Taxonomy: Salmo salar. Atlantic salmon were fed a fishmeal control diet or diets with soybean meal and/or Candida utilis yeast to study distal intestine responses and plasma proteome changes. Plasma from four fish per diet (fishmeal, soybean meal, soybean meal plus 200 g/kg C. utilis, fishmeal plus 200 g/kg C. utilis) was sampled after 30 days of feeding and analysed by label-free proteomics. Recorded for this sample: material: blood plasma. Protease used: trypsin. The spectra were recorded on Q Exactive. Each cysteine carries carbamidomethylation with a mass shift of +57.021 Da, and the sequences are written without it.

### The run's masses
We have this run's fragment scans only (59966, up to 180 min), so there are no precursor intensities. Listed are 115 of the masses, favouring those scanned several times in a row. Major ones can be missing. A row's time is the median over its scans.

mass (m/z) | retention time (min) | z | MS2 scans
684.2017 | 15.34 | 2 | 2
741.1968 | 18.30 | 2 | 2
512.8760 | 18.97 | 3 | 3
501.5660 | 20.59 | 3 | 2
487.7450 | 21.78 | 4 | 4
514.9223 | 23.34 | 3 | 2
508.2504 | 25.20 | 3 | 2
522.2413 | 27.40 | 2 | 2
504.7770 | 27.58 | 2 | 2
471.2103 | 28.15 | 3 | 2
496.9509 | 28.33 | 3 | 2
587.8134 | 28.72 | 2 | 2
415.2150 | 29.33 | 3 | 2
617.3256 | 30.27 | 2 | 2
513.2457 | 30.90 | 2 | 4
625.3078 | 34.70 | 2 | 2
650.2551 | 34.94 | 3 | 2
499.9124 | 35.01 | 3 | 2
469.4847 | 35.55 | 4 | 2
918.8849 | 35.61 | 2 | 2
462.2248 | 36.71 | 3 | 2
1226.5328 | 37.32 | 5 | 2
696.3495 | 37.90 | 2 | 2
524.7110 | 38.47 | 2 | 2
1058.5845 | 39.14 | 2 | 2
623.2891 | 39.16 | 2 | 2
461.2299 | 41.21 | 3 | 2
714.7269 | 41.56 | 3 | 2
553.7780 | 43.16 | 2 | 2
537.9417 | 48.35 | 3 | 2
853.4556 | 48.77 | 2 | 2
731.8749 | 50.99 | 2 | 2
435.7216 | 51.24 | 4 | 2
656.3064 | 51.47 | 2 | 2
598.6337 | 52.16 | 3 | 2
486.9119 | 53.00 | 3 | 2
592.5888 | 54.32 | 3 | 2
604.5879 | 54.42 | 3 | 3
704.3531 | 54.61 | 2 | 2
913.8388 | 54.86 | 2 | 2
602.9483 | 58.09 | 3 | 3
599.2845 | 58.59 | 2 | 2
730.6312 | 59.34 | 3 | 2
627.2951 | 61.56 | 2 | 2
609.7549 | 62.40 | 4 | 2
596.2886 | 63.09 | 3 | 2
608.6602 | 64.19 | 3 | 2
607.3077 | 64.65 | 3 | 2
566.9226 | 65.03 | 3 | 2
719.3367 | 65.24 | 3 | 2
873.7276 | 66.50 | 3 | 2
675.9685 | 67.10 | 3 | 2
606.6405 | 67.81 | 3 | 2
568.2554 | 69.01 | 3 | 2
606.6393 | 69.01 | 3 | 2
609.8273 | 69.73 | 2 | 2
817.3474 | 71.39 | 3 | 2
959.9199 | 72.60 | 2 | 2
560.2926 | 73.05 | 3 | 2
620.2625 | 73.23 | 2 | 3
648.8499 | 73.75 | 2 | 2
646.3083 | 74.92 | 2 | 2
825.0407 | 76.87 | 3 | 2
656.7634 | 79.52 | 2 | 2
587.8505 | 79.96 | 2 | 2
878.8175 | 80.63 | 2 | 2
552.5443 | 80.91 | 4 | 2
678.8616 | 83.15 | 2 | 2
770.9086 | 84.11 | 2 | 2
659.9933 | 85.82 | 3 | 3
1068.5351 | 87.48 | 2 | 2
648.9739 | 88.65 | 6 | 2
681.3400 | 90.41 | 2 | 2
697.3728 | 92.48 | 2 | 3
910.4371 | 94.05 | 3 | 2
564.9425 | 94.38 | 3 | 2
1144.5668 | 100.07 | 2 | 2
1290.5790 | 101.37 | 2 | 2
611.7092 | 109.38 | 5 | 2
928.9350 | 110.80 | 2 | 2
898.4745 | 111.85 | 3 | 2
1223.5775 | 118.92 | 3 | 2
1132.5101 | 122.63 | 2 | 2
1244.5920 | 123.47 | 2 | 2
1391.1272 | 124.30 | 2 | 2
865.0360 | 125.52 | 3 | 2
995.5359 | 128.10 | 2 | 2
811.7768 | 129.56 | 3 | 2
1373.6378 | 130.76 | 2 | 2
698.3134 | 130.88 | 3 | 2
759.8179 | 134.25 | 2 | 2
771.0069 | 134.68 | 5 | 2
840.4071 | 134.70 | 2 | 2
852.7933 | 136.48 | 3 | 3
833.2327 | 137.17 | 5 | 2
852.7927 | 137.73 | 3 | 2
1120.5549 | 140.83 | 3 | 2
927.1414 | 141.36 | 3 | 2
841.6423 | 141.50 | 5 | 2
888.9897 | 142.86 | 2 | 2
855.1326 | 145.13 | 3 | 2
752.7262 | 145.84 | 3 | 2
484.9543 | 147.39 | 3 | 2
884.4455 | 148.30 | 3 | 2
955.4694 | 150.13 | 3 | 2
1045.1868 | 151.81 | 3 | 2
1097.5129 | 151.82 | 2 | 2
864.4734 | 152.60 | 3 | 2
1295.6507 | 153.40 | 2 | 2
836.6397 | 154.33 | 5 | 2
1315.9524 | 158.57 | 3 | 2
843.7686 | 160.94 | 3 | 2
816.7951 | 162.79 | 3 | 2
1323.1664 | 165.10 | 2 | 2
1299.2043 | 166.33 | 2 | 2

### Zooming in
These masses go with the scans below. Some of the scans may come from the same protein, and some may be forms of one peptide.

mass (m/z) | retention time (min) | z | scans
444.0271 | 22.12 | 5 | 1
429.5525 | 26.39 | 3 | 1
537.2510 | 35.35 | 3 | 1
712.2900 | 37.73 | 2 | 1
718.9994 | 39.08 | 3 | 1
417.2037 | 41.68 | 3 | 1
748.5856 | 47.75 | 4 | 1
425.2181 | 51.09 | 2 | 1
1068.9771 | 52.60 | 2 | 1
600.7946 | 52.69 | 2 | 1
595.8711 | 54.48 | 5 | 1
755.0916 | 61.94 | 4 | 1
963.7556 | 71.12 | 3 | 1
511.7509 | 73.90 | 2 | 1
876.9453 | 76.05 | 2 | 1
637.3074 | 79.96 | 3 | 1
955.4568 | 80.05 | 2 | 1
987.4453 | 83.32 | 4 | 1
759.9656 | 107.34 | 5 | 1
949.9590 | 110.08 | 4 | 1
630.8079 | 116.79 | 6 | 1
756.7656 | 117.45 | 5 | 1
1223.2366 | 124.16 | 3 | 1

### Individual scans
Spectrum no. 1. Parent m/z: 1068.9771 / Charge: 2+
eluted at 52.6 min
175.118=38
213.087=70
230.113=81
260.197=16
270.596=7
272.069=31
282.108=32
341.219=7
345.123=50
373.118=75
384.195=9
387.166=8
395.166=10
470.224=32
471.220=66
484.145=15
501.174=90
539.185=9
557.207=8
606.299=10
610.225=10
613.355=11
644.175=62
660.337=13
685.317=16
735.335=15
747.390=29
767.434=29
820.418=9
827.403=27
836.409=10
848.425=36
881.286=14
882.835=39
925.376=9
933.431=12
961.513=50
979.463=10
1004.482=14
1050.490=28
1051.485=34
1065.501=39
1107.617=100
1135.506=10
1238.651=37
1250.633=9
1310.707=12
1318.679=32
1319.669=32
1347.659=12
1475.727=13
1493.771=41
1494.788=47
Putative IDs:
1) (pyro)-QCPDCPSAMPKDHQEILK, 90%
From: Fetuin B (fetub, A0A1S3KK24)
Peak identities:
  1107.617 y9
  373.118 internal CPD
  644.175 b5
  345.123 internal CPS
  1493.771 y13
  882.835 b15²⁺
  1238.651 y10
  272.069 b2
  767.434 y6
  747.390 y13²⁺
  827.403 y14²⁺
  260.197 y2
  484.145 b4
  735.335 internal PKDHQE
  881.286 b8-H2O
  933.431 y16²⁺
  613.355 y5-NH3
  606.299 internal PKDHQ
  395.166 internal HQE
  387.166 internal PSAM

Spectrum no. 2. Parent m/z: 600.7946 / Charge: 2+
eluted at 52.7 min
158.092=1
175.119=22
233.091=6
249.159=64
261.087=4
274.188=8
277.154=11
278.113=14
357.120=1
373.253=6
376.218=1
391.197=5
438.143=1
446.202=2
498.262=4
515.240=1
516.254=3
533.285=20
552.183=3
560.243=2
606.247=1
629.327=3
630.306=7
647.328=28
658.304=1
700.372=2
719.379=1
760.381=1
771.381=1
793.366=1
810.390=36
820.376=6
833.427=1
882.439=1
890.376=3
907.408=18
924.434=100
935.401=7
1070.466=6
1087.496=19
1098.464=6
Putative IDs:
1) LYNYNCVVR, 99%
From: Fetuin B (fetub, A0A1S3KK24)
Peak identities:
  924.434 y7
  249.159 a2
  810.390 y6
  647.328 y5
  175.119 y1
  533.285 y4
  1087.496 y8
  907.408 y7-NH3
  278.113 internal YN
  277.154 b2
  274.188 y2
  630.306 y5-NH3
  1070.466 y8-NH3
  373.253 y3
  391.197 b3
  516.254 y4-NH3
  552.183 internal NYNC
  793.366 y6-NH3
  158.092 y1-NH3
  438.143 internal YNC

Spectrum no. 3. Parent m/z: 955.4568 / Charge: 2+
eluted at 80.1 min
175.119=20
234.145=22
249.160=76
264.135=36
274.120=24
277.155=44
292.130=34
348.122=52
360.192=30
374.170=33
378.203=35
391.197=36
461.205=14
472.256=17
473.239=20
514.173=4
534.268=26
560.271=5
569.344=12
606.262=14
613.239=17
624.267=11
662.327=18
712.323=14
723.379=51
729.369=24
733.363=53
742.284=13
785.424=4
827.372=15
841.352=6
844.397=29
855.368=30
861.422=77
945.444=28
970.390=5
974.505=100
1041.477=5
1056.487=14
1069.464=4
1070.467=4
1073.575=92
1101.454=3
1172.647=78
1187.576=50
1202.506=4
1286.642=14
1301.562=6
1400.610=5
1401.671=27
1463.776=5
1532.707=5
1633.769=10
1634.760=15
Putative IDs:
1) YLTMDVLETDCHVVSK, 99%
From: Fetuin B (fetub, A0A1S3KK24)
Peak identities:
  249.160 a2
  348.122 internal TMD
  1187.576 y10
  277.155 b2
  378.203 b3
  360.192 b3-H2O
  844.397 y7
  945.444 y8
  1401.671 y12
  729.369 y6
  234.145 y2
  827.372 y7-NH3
  1634.760 y14 13C
  1286.642 y11
  461.205 internal LTMD
  1056.487 y9-H2O
  606.262 b5-H2O
  569.344 y5
  624.267 b5
  1633.769 y14
  1532.707 y13
  514.173 internal TDCH

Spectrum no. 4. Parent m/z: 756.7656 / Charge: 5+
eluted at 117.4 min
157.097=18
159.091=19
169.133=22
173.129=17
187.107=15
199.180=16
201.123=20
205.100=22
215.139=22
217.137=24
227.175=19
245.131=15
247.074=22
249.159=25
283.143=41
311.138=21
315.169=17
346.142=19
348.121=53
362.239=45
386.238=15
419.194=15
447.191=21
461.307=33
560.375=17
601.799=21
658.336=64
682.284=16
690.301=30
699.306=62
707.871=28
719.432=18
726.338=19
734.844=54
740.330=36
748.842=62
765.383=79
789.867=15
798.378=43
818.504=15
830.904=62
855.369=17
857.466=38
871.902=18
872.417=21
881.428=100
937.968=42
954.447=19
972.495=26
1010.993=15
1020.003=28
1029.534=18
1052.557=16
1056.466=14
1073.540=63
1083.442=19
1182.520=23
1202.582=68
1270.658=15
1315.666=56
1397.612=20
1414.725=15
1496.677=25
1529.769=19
Putative IDs:
1) LSNVNQMEHGETGVVFYLTMDVLETDCHVVSKK, 99%
From: Fetuin B (fetub, A0A1S3KK24)
Peak identities:
  881.428 y15²⁺
  765.383 y13²⁺
  1202.582 y10
  658.336 y11²⁺
  1073.540 y9
  699.306 b13²⁺
  748.842 b14²⁺
  830.904 y14²⁺
  1315.666 y11
  348.121 internal TMD
  362.239 y3
  798.378 b15²⁺
  937.968 y16²⁺
  283.143 internal FY-CO
  857.466 y7
  740.330 b14-NH3²⁺
  461.307 y4
  690.301 b13-H2O²⁺
  707.871 y12²⁺
  972.495 y8
  1496.677 b14
  215.139 internal LT
  247.074 internal MD
  872.417 y15-H2O²⁺
  311.138 internal FY
  601.799 y10²⁺
  447.191 internal TMDV
  201.123 b2
  1397.612 b13
  1529.769 y13
  346.142 internal MDV
  157.097 internal GV
  173.129 a2
  315.169 b3
  560.375 y5
  1010.993 y17-NH3²⁺
  789.867 b15-NH3²⁺
  187.107 internal VS
  1414.725 y12

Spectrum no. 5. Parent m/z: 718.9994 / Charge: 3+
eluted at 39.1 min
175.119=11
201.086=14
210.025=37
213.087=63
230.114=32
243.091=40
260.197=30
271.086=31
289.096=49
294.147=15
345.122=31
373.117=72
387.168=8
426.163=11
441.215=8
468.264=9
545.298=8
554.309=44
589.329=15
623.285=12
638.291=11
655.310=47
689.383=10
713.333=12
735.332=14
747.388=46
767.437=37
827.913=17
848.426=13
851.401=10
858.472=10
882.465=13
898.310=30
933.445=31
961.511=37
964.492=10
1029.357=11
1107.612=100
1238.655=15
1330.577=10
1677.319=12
Putative IDs:
1) QCPDCPSAMPKDHQEILK as its M+1 isotope, 90%
From: Fetuin B (fetub, A0A1S3KK24)
Peak identities:
  1107.612 y9
  373.117 internal CPD
  213.087 internal PD
  289.096 b2
  747.388 y13²⁺
  554.309 y9²⁺
  767.437 y6
  345.122 internal CPS
  271.086 b2-H2O
  933.445 y16²⁺
  898.310 b8-H2O
  260.197 y2
  1238.655 y10
  882.465 y7
  1029.357 b9-H2O
  387.168 internal PSAM

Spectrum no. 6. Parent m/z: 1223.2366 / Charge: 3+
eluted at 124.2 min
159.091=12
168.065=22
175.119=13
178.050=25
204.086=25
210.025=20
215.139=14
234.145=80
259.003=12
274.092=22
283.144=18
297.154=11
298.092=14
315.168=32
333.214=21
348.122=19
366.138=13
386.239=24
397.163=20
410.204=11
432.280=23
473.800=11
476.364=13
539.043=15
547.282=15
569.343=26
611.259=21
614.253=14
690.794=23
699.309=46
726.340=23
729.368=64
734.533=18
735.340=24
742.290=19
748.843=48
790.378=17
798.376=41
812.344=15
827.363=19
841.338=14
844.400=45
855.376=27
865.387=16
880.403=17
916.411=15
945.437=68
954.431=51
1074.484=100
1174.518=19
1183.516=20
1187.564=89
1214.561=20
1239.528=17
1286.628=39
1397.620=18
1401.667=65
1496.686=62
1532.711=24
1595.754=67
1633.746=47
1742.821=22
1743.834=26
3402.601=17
Against scan 4, the neutral mass is about 112.10 Da lighter. Recurring here: scan 4's b3, b13, b13²⁺, b14, b14²⁺ and b15²⁺.
Putative IDs:
1) LSNVNQMEHGETGVVFYLTM(ox)DVLETDCHVVSK, 99%
From: Fetuin B (fetub, A0A1S3KK24)
Peak identities:
  1074.484 y9
  1187.564 y10
  234.145 y2
  945.437 y8
  1595.754 b15
  1401.667 y12
  729.368 y6
  1496.686 b14
  954.431 y16-H2O²⁺
  748.843 b14²⁺
  699.309 b13²⁺
  844.400 y7
  798.376 b15²⁺
  1286.628 y11
  315.168 b3
  569.343 y5
  1743.834 b16 13C
  432.280 y4
  690.794 b13-NH3²⁺
  1742.821 b16
  333.214 y3
  611.259 b11-H2O²⁺
  397.163 internal CHV
  827.363 y7-NH3
  1397.620 b13
  1239.528 b11
  916.411 b8
  215.139 internal LT
  297.154 b3-H2O

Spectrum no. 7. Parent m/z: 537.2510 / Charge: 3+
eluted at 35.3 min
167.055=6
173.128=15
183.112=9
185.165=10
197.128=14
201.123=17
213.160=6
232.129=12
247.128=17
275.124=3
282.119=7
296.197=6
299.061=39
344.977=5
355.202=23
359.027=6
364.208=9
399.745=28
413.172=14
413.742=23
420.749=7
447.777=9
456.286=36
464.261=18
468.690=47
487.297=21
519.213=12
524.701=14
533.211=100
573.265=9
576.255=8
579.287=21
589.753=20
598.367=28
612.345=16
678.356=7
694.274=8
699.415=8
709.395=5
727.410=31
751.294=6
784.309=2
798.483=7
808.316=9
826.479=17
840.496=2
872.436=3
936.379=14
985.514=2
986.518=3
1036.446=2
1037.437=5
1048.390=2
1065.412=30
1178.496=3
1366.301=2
Putative IDs:
1) GSHSHGMGGQEIVTVN, 99%
From: Fetuin B (fetub, A0A1S3KK24)
Peak identities:
  533.211 b11²⁺
  468.690 b10²⁺
  1065.412 b11
  589.753 b12²⁺
  524.701 b11-NH3²⁺
  936.379 b10
  232.129 y2
  808.316 b9
  694.274 b7
  282.119 b3
  751.294 b8
  1178.496 b12
  1048.390 b11-NH3

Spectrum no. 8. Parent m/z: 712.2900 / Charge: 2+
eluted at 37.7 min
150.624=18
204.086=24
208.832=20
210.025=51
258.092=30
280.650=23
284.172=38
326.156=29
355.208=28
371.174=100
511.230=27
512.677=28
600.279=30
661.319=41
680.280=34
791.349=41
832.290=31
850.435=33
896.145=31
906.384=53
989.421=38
Putative IDs:
1) CPLM(ox)DCEFAHK, 90%
From: Fetuin B (fetub, A0A1S3KK24)
Peak identities:
  371.174 b3
  906.384 y7
  791.349 y6
  284.172 y2
  989.421 y8-CH4SO
  258.092 b2
  355.208 y3

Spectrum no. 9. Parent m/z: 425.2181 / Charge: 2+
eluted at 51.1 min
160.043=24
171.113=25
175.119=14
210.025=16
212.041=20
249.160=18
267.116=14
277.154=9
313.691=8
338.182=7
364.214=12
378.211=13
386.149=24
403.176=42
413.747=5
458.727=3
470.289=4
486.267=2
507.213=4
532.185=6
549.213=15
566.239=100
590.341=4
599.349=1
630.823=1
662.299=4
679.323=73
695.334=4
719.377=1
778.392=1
Putative IDs:
1) AVIYMN(-nh3)R, 75%
From: Fetuin B (fetub, A0A1S3KK24), if the peptide is right
Peak identities:
  566.239 y4
  679.323 y5
  403.176 y3
  171.113 b2
  386.149 y3-NH3
  249.160 internal IY-CO
  549.213 y4-NH3
  175.119 y1
  277.154 internal IY
  662.299 y5-NH3
  778.392 y6

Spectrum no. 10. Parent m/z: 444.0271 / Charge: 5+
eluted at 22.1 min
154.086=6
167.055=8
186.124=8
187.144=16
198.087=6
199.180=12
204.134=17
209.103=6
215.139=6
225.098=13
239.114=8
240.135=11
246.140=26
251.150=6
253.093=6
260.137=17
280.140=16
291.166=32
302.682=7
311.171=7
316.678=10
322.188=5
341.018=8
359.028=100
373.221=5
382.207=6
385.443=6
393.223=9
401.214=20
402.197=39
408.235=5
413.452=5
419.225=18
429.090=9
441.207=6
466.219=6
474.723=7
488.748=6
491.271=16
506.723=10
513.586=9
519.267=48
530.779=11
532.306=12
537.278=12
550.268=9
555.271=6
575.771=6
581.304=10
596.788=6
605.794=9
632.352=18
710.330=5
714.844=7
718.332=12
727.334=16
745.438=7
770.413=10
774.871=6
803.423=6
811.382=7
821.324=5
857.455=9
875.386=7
Putative IDs:
1) EKAAHLLGGETDHSHTLQSGK, 99%
From: Fetuin B (fetub, A0A1S3KK24)
Peak identities:
  519.267 b5-H2O
  402.197 y4-NH3
  291.166 y3
  401.214 y4-H2O
  419.225 y4
  632.352 b6-H2O
  204.134 y2
  260.137 b5-H2O²⁺
  187.144 internal TL-CO
  727.334 y14²⁺
  280.140 internal AAH
  225.098 internal HS
  537.278 b5
  718.332 y14-H2O²⁺
  532.306 y5
  240.135 b2-H2O
  316.678 b6-H2O²⁺
  770.413 y7
  857.455 y8
  605.794 y11²⁺
  393.223 internal AAHL
  239.114 internal HT
  186.124 y2-H2O
  714.844 b14-H2O²⁺
  311.171 b3-H2O
  745.438 b7-H2O
  774.871 y15-H2O²⁺
  215.139 internal TL
  555.271 y10²⁺
  382.207 b4-H2O
  209.103 internal AH
  596.788 y11-H2O²⁺
  488.748 y9-H2O²⁺
  466.219 y13³⁺
  253.093 internal DH
  251.150 internal HL
  408.235 internal KAAH
  322.188 internal AHL
  373.221 b7-H2O²⁺

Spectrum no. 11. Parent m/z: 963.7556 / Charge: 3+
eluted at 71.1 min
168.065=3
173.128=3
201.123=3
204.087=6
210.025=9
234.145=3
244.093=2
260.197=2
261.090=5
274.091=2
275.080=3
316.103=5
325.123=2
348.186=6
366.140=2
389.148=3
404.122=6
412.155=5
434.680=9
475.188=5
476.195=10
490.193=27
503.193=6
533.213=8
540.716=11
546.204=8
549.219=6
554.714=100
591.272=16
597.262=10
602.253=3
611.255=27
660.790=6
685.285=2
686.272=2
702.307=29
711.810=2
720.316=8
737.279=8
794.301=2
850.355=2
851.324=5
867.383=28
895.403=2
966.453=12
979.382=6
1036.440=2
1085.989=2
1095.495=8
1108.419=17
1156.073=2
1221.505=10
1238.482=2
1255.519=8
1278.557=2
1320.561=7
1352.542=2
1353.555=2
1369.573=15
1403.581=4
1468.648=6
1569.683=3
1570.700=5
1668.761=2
Putative IDs:
1) (carb)-GSHSHGMGGQEIVTVNCEVFENENSK, 90%
From: Fetuin B (fetub, A0A1S3KK24)
Peak identities:
  554.714 b11²⁺
  702.307 y6-H2O
  867.383 y7
  490.193 b10²⁺
  611.255 b12²⁺
  1108.419 b11
  591.272 y5
  1369.573 y11
  966.453 y8
  1221.505 b12
  720.316 y6
  546.204 b11-NH3²⁺
  1255.519 y10
  1095.495 y9
  737.279 b7
  1320.561 b13
  503.193 internal VNCE
  348.186 y3
  660.790 b13²⁺
  979.382 b10
  404.122 internal NCE
  1468.648 y12
  549.219 b5
  851.324 b9
  412.155 b4
  1570.700 y13 13C
  201.123 internal VT
  602.253 b12-H2O²⁺
  1569.683 y13
  234.145 y2
  275.080 internal NC
  173.128 internal VT-CO
  389.148 internal CEV
  794.301 b8
  850.355 y7-NH3
  1238.482 y10-NH3
  1668.761 y14
  1353.555 y11-NH3 13C
  685.285 y11²⁺
  1352.542 y11-NH3
  244.093 internal EN
  325.123 b3

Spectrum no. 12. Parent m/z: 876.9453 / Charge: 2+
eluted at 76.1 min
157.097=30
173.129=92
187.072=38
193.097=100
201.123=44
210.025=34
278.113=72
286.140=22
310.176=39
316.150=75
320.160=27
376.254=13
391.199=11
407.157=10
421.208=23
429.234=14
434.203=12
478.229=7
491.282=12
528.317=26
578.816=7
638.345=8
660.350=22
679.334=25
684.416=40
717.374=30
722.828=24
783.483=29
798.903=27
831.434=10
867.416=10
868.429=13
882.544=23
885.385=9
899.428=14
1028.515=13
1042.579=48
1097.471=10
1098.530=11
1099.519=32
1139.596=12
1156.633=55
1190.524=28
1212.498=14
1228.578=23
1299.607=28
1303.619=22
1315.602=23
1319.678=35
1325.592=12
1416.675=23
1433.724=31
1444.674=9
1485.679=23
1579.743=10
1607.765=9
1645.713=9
Putative IDs:
1) (carb)-LYNYNCVVRPAAAAK, 85%
From: Fetuin B (fetub, A0A1S3KK24)
Peak identities:
  1156.633 y11
  1042.579 y10
  201.123 y2-NH3
  684.416 y7
  1319.678 y12
  1433.724 y13
  717.374 y13²⁺
  157.097 b1
  783.483 y8
  320.160 b2
  798.903 y14²⁺
  528.317 y6
  882.544 y9
  660.350 y12²⁺
  868.429 parent-NH3²⁺
  434.203 b3
  1139.596 y11-NH3
  1579.743 y14-NH3
  578.816 y11²⁺

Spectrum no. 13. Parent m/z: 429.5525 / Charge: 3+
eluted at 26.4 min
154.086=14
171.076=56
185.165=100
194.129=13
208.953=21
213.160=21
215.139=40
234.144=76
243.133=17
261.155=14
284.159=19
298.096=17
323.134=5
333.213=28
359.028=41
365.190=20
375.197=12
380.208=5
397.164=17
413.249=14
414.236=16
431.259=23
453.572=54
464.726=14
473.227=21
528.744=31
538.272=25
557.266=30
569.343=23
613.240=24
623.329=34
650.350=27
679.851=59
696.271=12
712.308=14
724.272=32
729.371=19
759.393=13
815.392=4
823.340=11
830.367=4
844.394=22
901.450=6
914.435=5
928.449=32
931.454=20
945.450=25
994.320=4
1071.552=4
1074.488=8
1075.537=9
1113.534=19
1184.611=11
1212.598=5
Against scan 3, this peptide measures about 623.26 Da lighter. Shared peaks include that scan's y2, y5, y6, y7 and y8.
Putative IDs:
1) VLETDCHVVSK, 99%
From: Fetuin B (fetub, A0A1S3KK24)
Peak identities:
  185.165 a2
  234.144 y2
  528.744 y9-H2O²⁺
  333.213 y3
  945.450 y8
  569.343 y5
  844.394 y7
  473.227 y8²⁺
  213.160 b2
  365.190 y6²⁺
  729.371 y6
  397.164 internal CHV
  1074.488 y9

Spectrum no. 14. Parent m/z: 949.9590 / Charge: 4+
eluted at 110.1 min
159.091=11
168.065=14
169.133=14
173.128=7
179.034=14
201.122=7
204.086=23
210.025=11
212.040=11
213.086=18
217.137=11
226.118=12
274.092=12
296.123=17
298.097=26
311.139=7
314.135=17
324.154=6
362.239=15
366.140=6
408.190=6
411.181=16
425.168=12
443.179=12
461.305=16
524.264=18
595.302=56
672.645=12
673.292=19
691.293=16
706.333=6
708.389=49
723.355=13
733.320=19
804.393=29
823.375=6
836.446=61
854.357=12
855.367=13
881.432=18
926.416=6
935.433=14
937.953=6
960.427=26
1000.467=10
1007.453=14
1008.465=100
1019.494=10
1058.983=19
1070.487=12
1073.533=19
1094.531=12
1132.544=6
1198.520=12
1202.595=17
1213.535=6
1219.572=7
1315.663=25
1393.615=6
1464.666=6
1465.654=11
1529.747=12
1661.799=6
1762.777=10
Putative IDs:
1) LSNVNQM(ox)EHGETGVVFYLTMDVLETDCHVVSKK as its M+1 isotope, 80%
From: Fetuin B (fetub, A0A1S3KK24), if the peptide is right
Peak identities:
  1315.663 y11
  1073.533 y9
  881.432 y15²⁺
  1202.595 y10
  461.305 y4
  362.239 y3
  1529.747 y13
  1019.494 y17²⁺
  201.122 b2
  173.128 a2
  937.953 y16²⁺

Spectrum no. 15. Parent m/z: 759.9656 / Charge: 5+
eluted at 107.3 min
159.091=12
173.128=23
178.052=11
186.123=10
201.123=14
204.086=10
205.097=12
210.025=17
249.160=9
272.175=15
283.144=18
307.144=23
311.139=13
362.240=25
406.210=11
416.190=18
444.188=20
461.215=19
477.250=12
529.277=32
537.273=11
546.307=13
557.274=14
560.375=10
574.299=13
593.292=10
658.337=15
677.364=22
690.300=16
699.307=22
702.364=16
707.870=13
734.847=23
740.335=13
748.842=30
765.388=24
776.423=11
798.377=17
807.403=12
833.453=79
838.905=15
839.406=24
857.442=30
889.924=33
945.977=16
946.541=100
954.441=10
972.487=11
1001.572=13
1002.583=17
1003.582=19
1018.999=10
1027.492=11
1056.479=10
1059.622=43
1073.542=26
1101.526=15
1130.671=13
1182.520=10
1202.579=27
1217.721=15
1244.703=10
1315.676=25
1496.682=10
Relative to scan 4, this peptide measures about 16.00 Da heavier. Shared peaks include that scan's y5, y8, y9, y10, y11, y11²⁺, y12²⁺ and y13²⁺. Moved by the same mass, divided by the ion's charge: scan 4's y14²⁺ to 838.905, y16²⁺ to 945.977.
Putative IDs:
1) LSNVNQMEHGETGVVFYLTM(ox)DVLETDCHVVSKK, 99%
From: Fetuin B (fetub, A0A1S3KK24)
Peak identities:
  748.842 b14²⁺
  1202.579 y10
  1073.542 y9
  1315.676 y11
  362.240 y3
  765.388 y13²⁺
  839.406 y14²⁺ 13C
  173.128 a2
  699.307 b13²⁺
  798.377 b15²⁺
  690.300 b13-H2O²⁺
  945.977 y16²⁺
  838.905 y14²⁺
  658.337 y11²⁺
  272.175 y5-NH3²⁺
  201.123 b2
  707.870 y12²⁺
  740.335 b14-NH3²⁺
  1027.492 y17²⁺
  972.487 y8
  537.273 y9²⁺
  560.375 y5
  1018.999 y17-NH3²⁺
  1182.520 b21-H2O²⁺
  1496.682 b14
  593.292 y15³⁺

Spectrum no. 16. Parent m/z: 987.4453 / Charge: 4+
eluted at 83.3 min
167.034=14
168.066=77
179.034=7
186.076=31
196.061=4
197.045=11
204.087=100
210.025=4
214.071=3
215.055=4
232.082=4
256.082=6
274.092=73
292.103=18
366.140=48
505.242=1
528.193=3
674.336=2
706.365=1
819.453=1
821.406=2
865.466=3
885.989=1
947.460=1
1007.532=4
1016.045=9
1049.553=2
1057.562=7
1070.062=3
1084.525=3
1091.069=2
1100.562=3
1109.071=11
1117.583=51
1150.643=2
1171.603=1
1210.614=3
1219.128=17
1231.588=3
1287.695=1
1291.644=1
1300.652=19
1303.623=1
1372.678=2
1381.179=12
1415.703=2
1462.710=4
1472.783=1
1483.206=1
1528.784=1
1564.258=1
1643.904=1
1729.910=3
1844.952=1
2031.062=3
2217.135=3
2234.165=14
Putative IDs:
1) FNKDSGLANHFAILN(HexNAc4Hex5NeuAc1)ITR as its M+2 isotope, 90%
From: Fetuin B (fetub, A0A1S3KK24)
Peak identities:
  204.087 HexNAc
  168.066 HexNAc-2H2O
  274.092 NeuAc-H2O
  1117.583 Y1²⁺
  366.140 HexHexNAc
  186.076 HexNAc-H2O
  292.103 NeuAc
  1219.128 Y2²⁺
  2234.165 Y1
  1381.179 Y4²⁺
  1016.045 Y0²⁺
  1231.588 b11
  1084.525 b10
  528.193 Hex2HexNAc
  2031.062 Y0
  1415.703 b13
  1528.784 b14
  947.460 b9
  505.242 b4

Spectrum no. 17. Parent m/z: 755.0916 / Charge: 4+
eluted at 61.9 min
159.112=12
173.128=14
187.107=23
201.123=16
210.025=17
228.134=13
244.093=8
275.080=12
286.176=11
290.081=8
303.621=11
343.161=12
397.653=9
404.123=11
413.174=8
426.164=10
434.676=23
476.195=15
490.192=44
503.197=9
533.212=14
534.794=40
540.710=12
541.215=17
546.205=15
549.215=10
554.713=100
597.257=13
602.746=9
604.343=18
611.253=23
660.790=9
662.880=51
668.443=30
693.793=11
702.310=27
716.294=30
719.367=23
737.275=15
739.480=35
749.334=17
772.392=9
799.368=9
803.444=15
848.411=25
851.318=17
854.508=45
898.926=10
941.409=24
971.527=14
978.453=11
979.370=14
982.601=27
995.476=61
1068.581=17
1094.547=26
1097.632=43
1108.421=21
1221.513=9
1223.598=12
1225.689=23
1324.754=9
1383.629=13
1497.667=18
Against scan 11, this peptide measures about 128.09 Da heavier. The peaks in common include scan 11's b9, b10, b10²⁺, b11, b11²⁺, b12, b12²⁺ and b13²⁺. Shifted by that mass: that scan's y5 to 719.367 (y6 here), y6 to 848.411 (y7 here), y7 to 995.476 (y8 here), y8 to 1094.547 (y9 here), y9 to 1223.598 (y10 here).
Putative IDs:
1) (carb)-GSHSHGMGGQEIVTVNCEVFENENSKK, 90%
From: Fetuin B (fetub, A0A1S3KK24)
Peak identities:
  554.713 b11²⁺
  995.476 y8
  490.192 b10²⁺
  702.310 b14-H2O²⁺
  1094.547 y9
  848.411 y7
  611.253 b12²⁺
  719.367 y6
  1108.421 b11
  1497.667 y12
  749.334 y12²⁺
  851.318 b9
  201.123 internal VT
  737.275 b7
  546.205 b11-NH3²⁺
  173.128 internal VT-CO
  979.370 b10
  1383.629 y11
  275.080 internal NC
  1223.598 y10
  404.123 internal NCE
  978.453 y8-NH3
  303.621 b6²⁺
  898.926 y15²⁺
  426.164 b9²⁺
  549.215 b5
  397.653 b8²⁺
  660.790 b13²⁺
  602.746 b12-NH3²⁺
  1221.513 b12
  244.093 internal EN
  290.081 internal CE

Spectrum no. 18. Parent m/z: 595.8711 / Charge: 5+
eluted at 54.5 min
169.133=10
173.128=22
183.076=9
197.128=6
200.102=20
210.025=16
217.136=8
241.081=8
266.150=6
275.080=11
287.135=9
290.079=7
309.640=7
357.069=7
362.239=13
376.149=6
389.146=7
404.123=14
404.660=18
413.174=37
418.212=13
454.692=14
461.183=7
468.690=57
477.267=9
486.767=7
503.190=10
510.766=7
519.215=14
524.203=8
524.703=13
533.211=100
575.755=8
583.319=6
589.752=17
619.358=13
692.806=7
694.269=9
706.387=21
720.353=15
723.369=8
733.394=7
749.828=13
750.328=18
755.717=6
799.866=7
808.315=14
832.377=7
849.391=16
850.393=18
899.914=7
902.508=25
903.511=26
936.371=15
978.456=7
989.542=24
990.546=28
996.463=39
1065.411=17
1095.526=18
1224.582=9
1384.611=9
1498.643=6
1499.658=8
Against scan 7, this peptide measures about 1365.59 Da heavier. Recurring here: scan 7's b7, b9, b10, b10²⁺, b11, b11²⁺ and b12²⁺.
Putative IDs:
1) GSHSHGMGGQEIVTVNCEVFENEN(deam)SKK, 98%
From: Fetuin B (fetub, A0A1S3KK24)
Peak identities:
  533.211 b11²⁺
  468.690 b10²⁺
  996.463 y8
  750.328 y12²⁺ 13C
  1095.526 y9
  404.660 b9²⁺
  589.752 b12²⁺
  1065.411 b11
  849.391 y7
  936.371 b10
  720.353 y6
  808.315 b9
  404.123 internal NCE
  362.239 y3
  524.703 b11-NH3²⁺
  749.828 y12²⁺
  275.080 internal NC
  503.190 internal VNCE
  1224.582 y10
  477.267 y4
  694.269 b7
  1384.611 y11
  524.203 b11-H2O²⁺
  1499.658 y12 13C
  978.456 y8-H2O
  290.079 internal CE
  389.146 internal CEV
  692.806 y11²⁺
  832.377 y7-NH3
  1498.643 y12
  376.149 b8²⁺

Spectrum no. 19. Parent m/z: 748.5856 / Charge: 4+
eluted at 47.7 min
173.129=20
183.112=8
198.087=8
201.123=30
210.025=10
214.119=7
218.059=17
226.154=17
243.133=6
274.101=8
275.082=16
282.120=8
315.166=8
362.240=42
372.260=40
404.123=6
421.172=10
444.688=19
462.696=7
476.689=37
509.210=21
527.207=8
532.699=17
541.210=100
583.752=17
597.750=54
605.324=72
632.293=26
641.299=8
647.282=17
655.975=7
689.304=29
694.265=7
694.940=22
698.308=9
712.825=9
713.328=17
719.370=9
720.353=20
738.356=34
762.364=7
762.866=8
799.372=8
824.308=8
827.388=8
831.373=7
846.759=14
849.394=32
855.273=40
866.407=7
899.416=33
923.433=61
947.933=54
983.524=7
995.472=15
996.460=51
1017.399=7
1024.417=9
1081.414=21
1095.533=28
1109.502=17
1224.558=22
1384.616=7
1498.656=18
Compared with scan 18, the neutral mass is about 15.99 Da heavier. Shared peaks include scan 18's y3, y6, y7, y8, y9, y10, y11 and y12. Shifted by that mass, divided by the ion's charge: scan 18's b9 to 824.308, b10²⁺ to 476.689, b11 to 1081.414, b11²⁺ to 541.210, b12²⁺ to 597.750.
Putative IDs:
1) GSHSHGM(ox)GGQEIVTVNCEVFEN(deam)ENSKK, 60%
2) GSHSHGM(ox)GGQEIVTVNCEVFENEN(deam)SKK, 35%
Same sequence; the site is what is uncertain.
From: Fetuin B (fetub, A0A1S3KK24)
Peak identities, taking the likeliest candidate:
  541.210 b11²⁺
  605.324 y5
  597.750 b12²⁺
  996.460 y8
  362.240 y3
  476.689 b10²⁺
  899.416 y15²⁺
  849.394 y7
  201.123 internal VT
  689.304 b14-NH3²⁺
  1095.533 y9
  1224.558 y10
  1081.414 b11
  173.129 internal VT-CO
  720.353 y6
  1498.656 y12
  532.699 b11-NH3²⁺
  647.282 b13²⁺
  275.082 internal NC
  799.372 y13²⁺
  183.112 internal VT-H2O
  315.166 internal TVN
  282.120 b3
  824.308 b9
  831.373 y7-H2O
  214.119 internal VN
  1384.616 y11
  404.123 internal NCE
  243.133 internal EI

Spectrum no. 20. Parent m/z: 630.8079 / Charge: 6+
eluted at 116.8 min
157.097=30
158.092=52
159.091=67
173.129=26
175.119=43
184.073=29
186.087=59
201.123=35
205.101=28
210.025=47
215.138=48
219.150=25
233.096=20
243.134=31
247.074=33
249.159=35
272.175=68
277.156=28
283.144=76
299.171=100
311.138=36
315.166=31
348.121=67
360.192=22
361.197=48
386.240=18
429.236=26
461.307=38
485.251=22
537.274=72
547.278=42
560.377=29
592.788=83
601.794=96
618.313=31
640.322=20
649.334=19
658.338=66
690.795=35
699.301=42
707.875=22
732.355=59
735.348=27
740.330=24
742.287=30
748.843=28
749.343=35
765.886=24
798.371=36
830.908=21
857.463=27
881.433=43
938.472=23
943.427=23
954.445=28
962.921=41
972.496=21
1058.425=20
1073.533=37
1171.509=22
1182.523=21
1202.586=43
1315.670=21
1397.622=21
Same neutral mass as scan 4, in a different charge state. The peaks in common include that scan's y9, y10, y10²⁺, y11, y11²⁺, y12²⁺, y14²⁺ and y15²⁺.
Putative IDs:
1) LSNVNQMEHGETGVVFYLTMDVLETDCHVVSKK, 90%
From: Fetuin B (fetub, A0A1S3KK24)
Peak identities:
  601.794 y10²⁺
  592.788 y10-H2O²⁺
  283.144 internal FY-CO
  537.274 y9²⁺
  272.175 y5-NH3²⁺
  348.121 internal TMD
  658.338 y11²⁺
  215.138 internal LT
  881.433 y15²⁺
  1202.586 y10
  699.301 b13²⁺
  461.307 y4
  1073.533 y9
  798.371 b15²⁺
  311.138 internal FY
  201.123 b2
  249.159 internal YL-CO
  749.343 b14²⁺ 13C
  690.795 b13-NH3²⁺
  247.074 internal MD
  243.134 internal LE
  315.166 b3
  157.097 internal GV
  560.377 y5
  748.843 b14²⁺
  205.101 internal TM-CO
  277.156 internal YL
  857.463 y7
  173.129 a2
  429.236 y7²⁺
  740.330 b14-NH3²⁺
  707.875 y12²⁺
  1315.670 y11
  830.908 y14²⁺
  972.496 y8
  1397.622 b13
  233.096 internal TM
  649.334 y11-H2O²⁺

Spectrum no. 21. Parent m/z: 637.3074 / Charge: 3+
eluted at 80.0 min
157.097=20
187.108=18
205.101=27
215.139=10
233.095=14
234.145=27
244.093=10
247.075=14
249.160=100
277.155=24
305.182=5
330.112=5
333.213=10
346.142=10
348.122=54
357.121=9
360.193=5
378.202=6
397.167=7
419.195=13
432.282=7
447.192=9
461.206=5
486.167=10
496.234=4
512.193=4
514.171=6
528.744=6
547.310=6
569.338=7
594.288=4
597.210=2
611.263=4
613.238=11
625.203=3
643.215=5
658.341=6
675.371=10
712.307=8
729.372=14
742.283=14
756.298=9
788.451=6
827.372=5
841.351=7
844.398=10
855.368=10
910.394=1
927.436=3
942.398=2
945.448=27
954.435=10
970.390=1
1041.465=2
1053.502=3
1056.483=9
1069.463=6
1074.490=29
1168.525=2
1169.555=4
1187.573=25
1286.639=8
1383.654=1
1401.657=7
The same neutral mass as scan 3, at another charge and at about the same time. Recurring here: that scan's y2, y5, y6, y7, y8, y10, y11 and y12.
Putative IDs:
1) YLTMDVLETDCHVVSK, 99%
From: Fetuin B (fetub, A0A1S3KK24)
Peak identities:
  249.160 a2
  348.122 internal TMD
  1074.490 y9
  205.101 internal TM-CO
  945.448 y8
  234.145 y2
  1187.573 y10
  277.155 b2
  187.108 internal VS
  233.095 internal TM
  729.372 y6
  247.075 internal MD
  844.398 y7
  346.142 internal MDV
  215.139 internal LT
  333.213 y3
  447.192 internal TMDV
  1056.483 y9-H2O
  1286.639 y11
  432.282 y4
  397.167 internal CHV
  1401.657 y12
  569.338 y5
  514.171 internal TDCH
  528.744 y9-H2O²⁺
  378.202 b3
  461.206 internal LTMD
  360.193 b3-H2O
  827.372 y7-NH3
  330.112 internal TMD-H2O
  512.193 internal DCHV
  1169.555 y10-H2O
  594.288 y10²⁺
  496.234 internal CHVV
  927.436 y8-H2O
  1383.654 y12-H2O

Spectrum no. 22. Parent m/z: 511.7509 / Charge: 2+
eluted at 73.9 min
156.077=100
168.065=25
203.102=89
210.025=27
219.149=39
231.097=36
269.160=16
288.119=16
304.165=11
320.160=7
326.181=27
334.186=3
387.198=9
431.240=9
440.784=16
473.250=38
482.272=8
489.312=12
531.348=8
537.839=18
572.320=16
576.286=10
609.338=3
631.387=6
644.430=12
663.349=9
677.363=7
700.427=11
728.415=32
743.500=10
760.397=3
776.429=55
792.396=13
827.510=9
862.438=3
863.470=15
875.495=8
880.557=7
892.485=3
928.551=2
Putative IDs:
1) TEGYVFGLH, 99%
From: Fetuin B (fetub, A0A1S3KK24)
Peak identities:
  156.077 y1
  203.102 a2
  473.250 y4
  231.097 b2
  326.181 y3
  269.160 y2
  572.320 y5
  288.119 b3
  792.396 y7
  304.165 internal VFG
  320.160 internal GYV

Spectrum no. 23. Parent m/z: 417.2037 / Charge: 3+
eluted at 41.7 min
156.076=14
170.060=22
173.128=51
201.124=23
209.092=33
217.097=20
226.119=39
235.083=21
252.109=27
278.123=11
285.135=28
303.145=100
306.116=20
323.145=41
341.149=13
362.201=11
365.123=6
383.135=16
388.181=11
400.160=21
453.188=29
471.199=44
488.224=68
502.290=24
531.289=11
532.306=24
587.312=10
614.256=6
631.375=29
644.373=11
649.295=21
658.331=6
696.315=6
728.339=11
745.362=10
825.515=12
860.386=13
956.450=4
Putative IDs:
1) FNKDSGLANHF, 99%
From: Fetuin B (fetub, A0A1S3KK24)
Peak identities:
  303.145 y2
  488.224 y4
  471.199 y4-NH3
  323.145 internal ANH
  285.135 y2-H2O
  400.160 y3-NH3
  649.295 b6
  860.386 y8
  728.339 y7-NH3
  388.181 internal KDSG
  745.362 y7
  658.331 y6

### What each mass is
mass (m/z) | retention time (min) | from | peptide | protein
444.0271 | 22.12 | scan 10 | EKAAHLLGGETDHSHTLQSGK | fetub
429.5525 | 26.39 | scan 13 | VLETDCHVVSK | fetub
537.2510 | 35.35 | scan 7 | GSHSHGMGGQEIVTVN | fetub
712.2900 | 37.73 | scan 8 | CPLM(ox)DCEFAHK | fetub
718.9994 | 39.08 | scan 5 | QCPDCPSAMPKDHQEILK as its M+1 isotope | fetub
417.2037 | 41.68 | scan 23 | FNKDSGLANHF | fetub
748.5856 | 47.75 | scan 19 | GSHSHGM(ox)GGQEIVTVNCEVFEN(deam)ENSKK (site uncertain) | fetub
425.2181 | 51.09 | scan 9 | AVIYMN(-nh3)R (uncertain) | fetub, if the peptide is right
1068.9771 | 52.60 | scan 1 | (pyro)-QCPDCPSAMPKDHQEILK | fetub
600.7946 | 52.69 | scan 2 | LYNYNCVVR | fetub
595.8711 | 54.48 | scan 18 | GSHSHGMGGQEIVTVNCEVFENEN(deam)SKK | fetub
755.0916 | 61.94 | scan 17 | (carb)-GSHSHGMGGQEIVTVNCEVFENENSKK | fetub
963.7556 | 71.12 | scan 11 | (carb)-GSHSHGMGGQEIVTVNCEVFENENSK | fetub
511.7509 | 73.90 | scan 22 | TEGYVFGLH | fetub
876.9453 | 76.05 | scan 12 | (carb)-LYNYNCVVRPAAAAK | fetub
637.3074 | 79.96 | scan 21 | YLTMDVLETDCHVVSK | fetub
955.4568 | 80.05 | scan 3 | YLTMDVLETDCHVVSK | fetub
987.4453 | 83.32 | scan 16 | FNKDSGLANHFAILN(HexNAc4Hex5NeuAc1)ITR as its M+2 isotope | fetub
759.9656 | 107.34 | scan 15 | LSNVNQMEHGETGVVFYLTM(ox)DVLETDCHVVSKK | fetub
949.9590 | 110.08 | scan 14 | LSNVNQM(ox)EHGETGVVFYLTMDVLETDCHVVSKK as its M+1 isotope (uncertain) | fetub, if the peptide is right
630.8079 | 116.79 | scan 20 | LSNVNQMEHGETGVVFYLTMDVLETDCHVVSKK | fetub
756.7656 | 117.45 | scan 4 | LSNVNQMEHGETGVVFYLTMDVLETDCHVVSKK | fetub
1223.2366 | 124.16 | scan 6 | LSNVNQMEHGETGVVFYLTM(ox)DVLETDCHVVSK | fetub

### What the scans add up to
- Scans 1, 2, 3, 4, 5, 6, 7, 8, 10, 11, 12, 13, 15, 16, 17, 18, 19, 20, 21, 22 and 23: 15 peptides of Fetuin B (fetub, A0A1S3KK24). These scans cover residues 50-58, 60-92, 126-140, 144-161, 170-187, 221-231 and 236-283 of its 515 residues. Scans 9 and 14 may belong here too.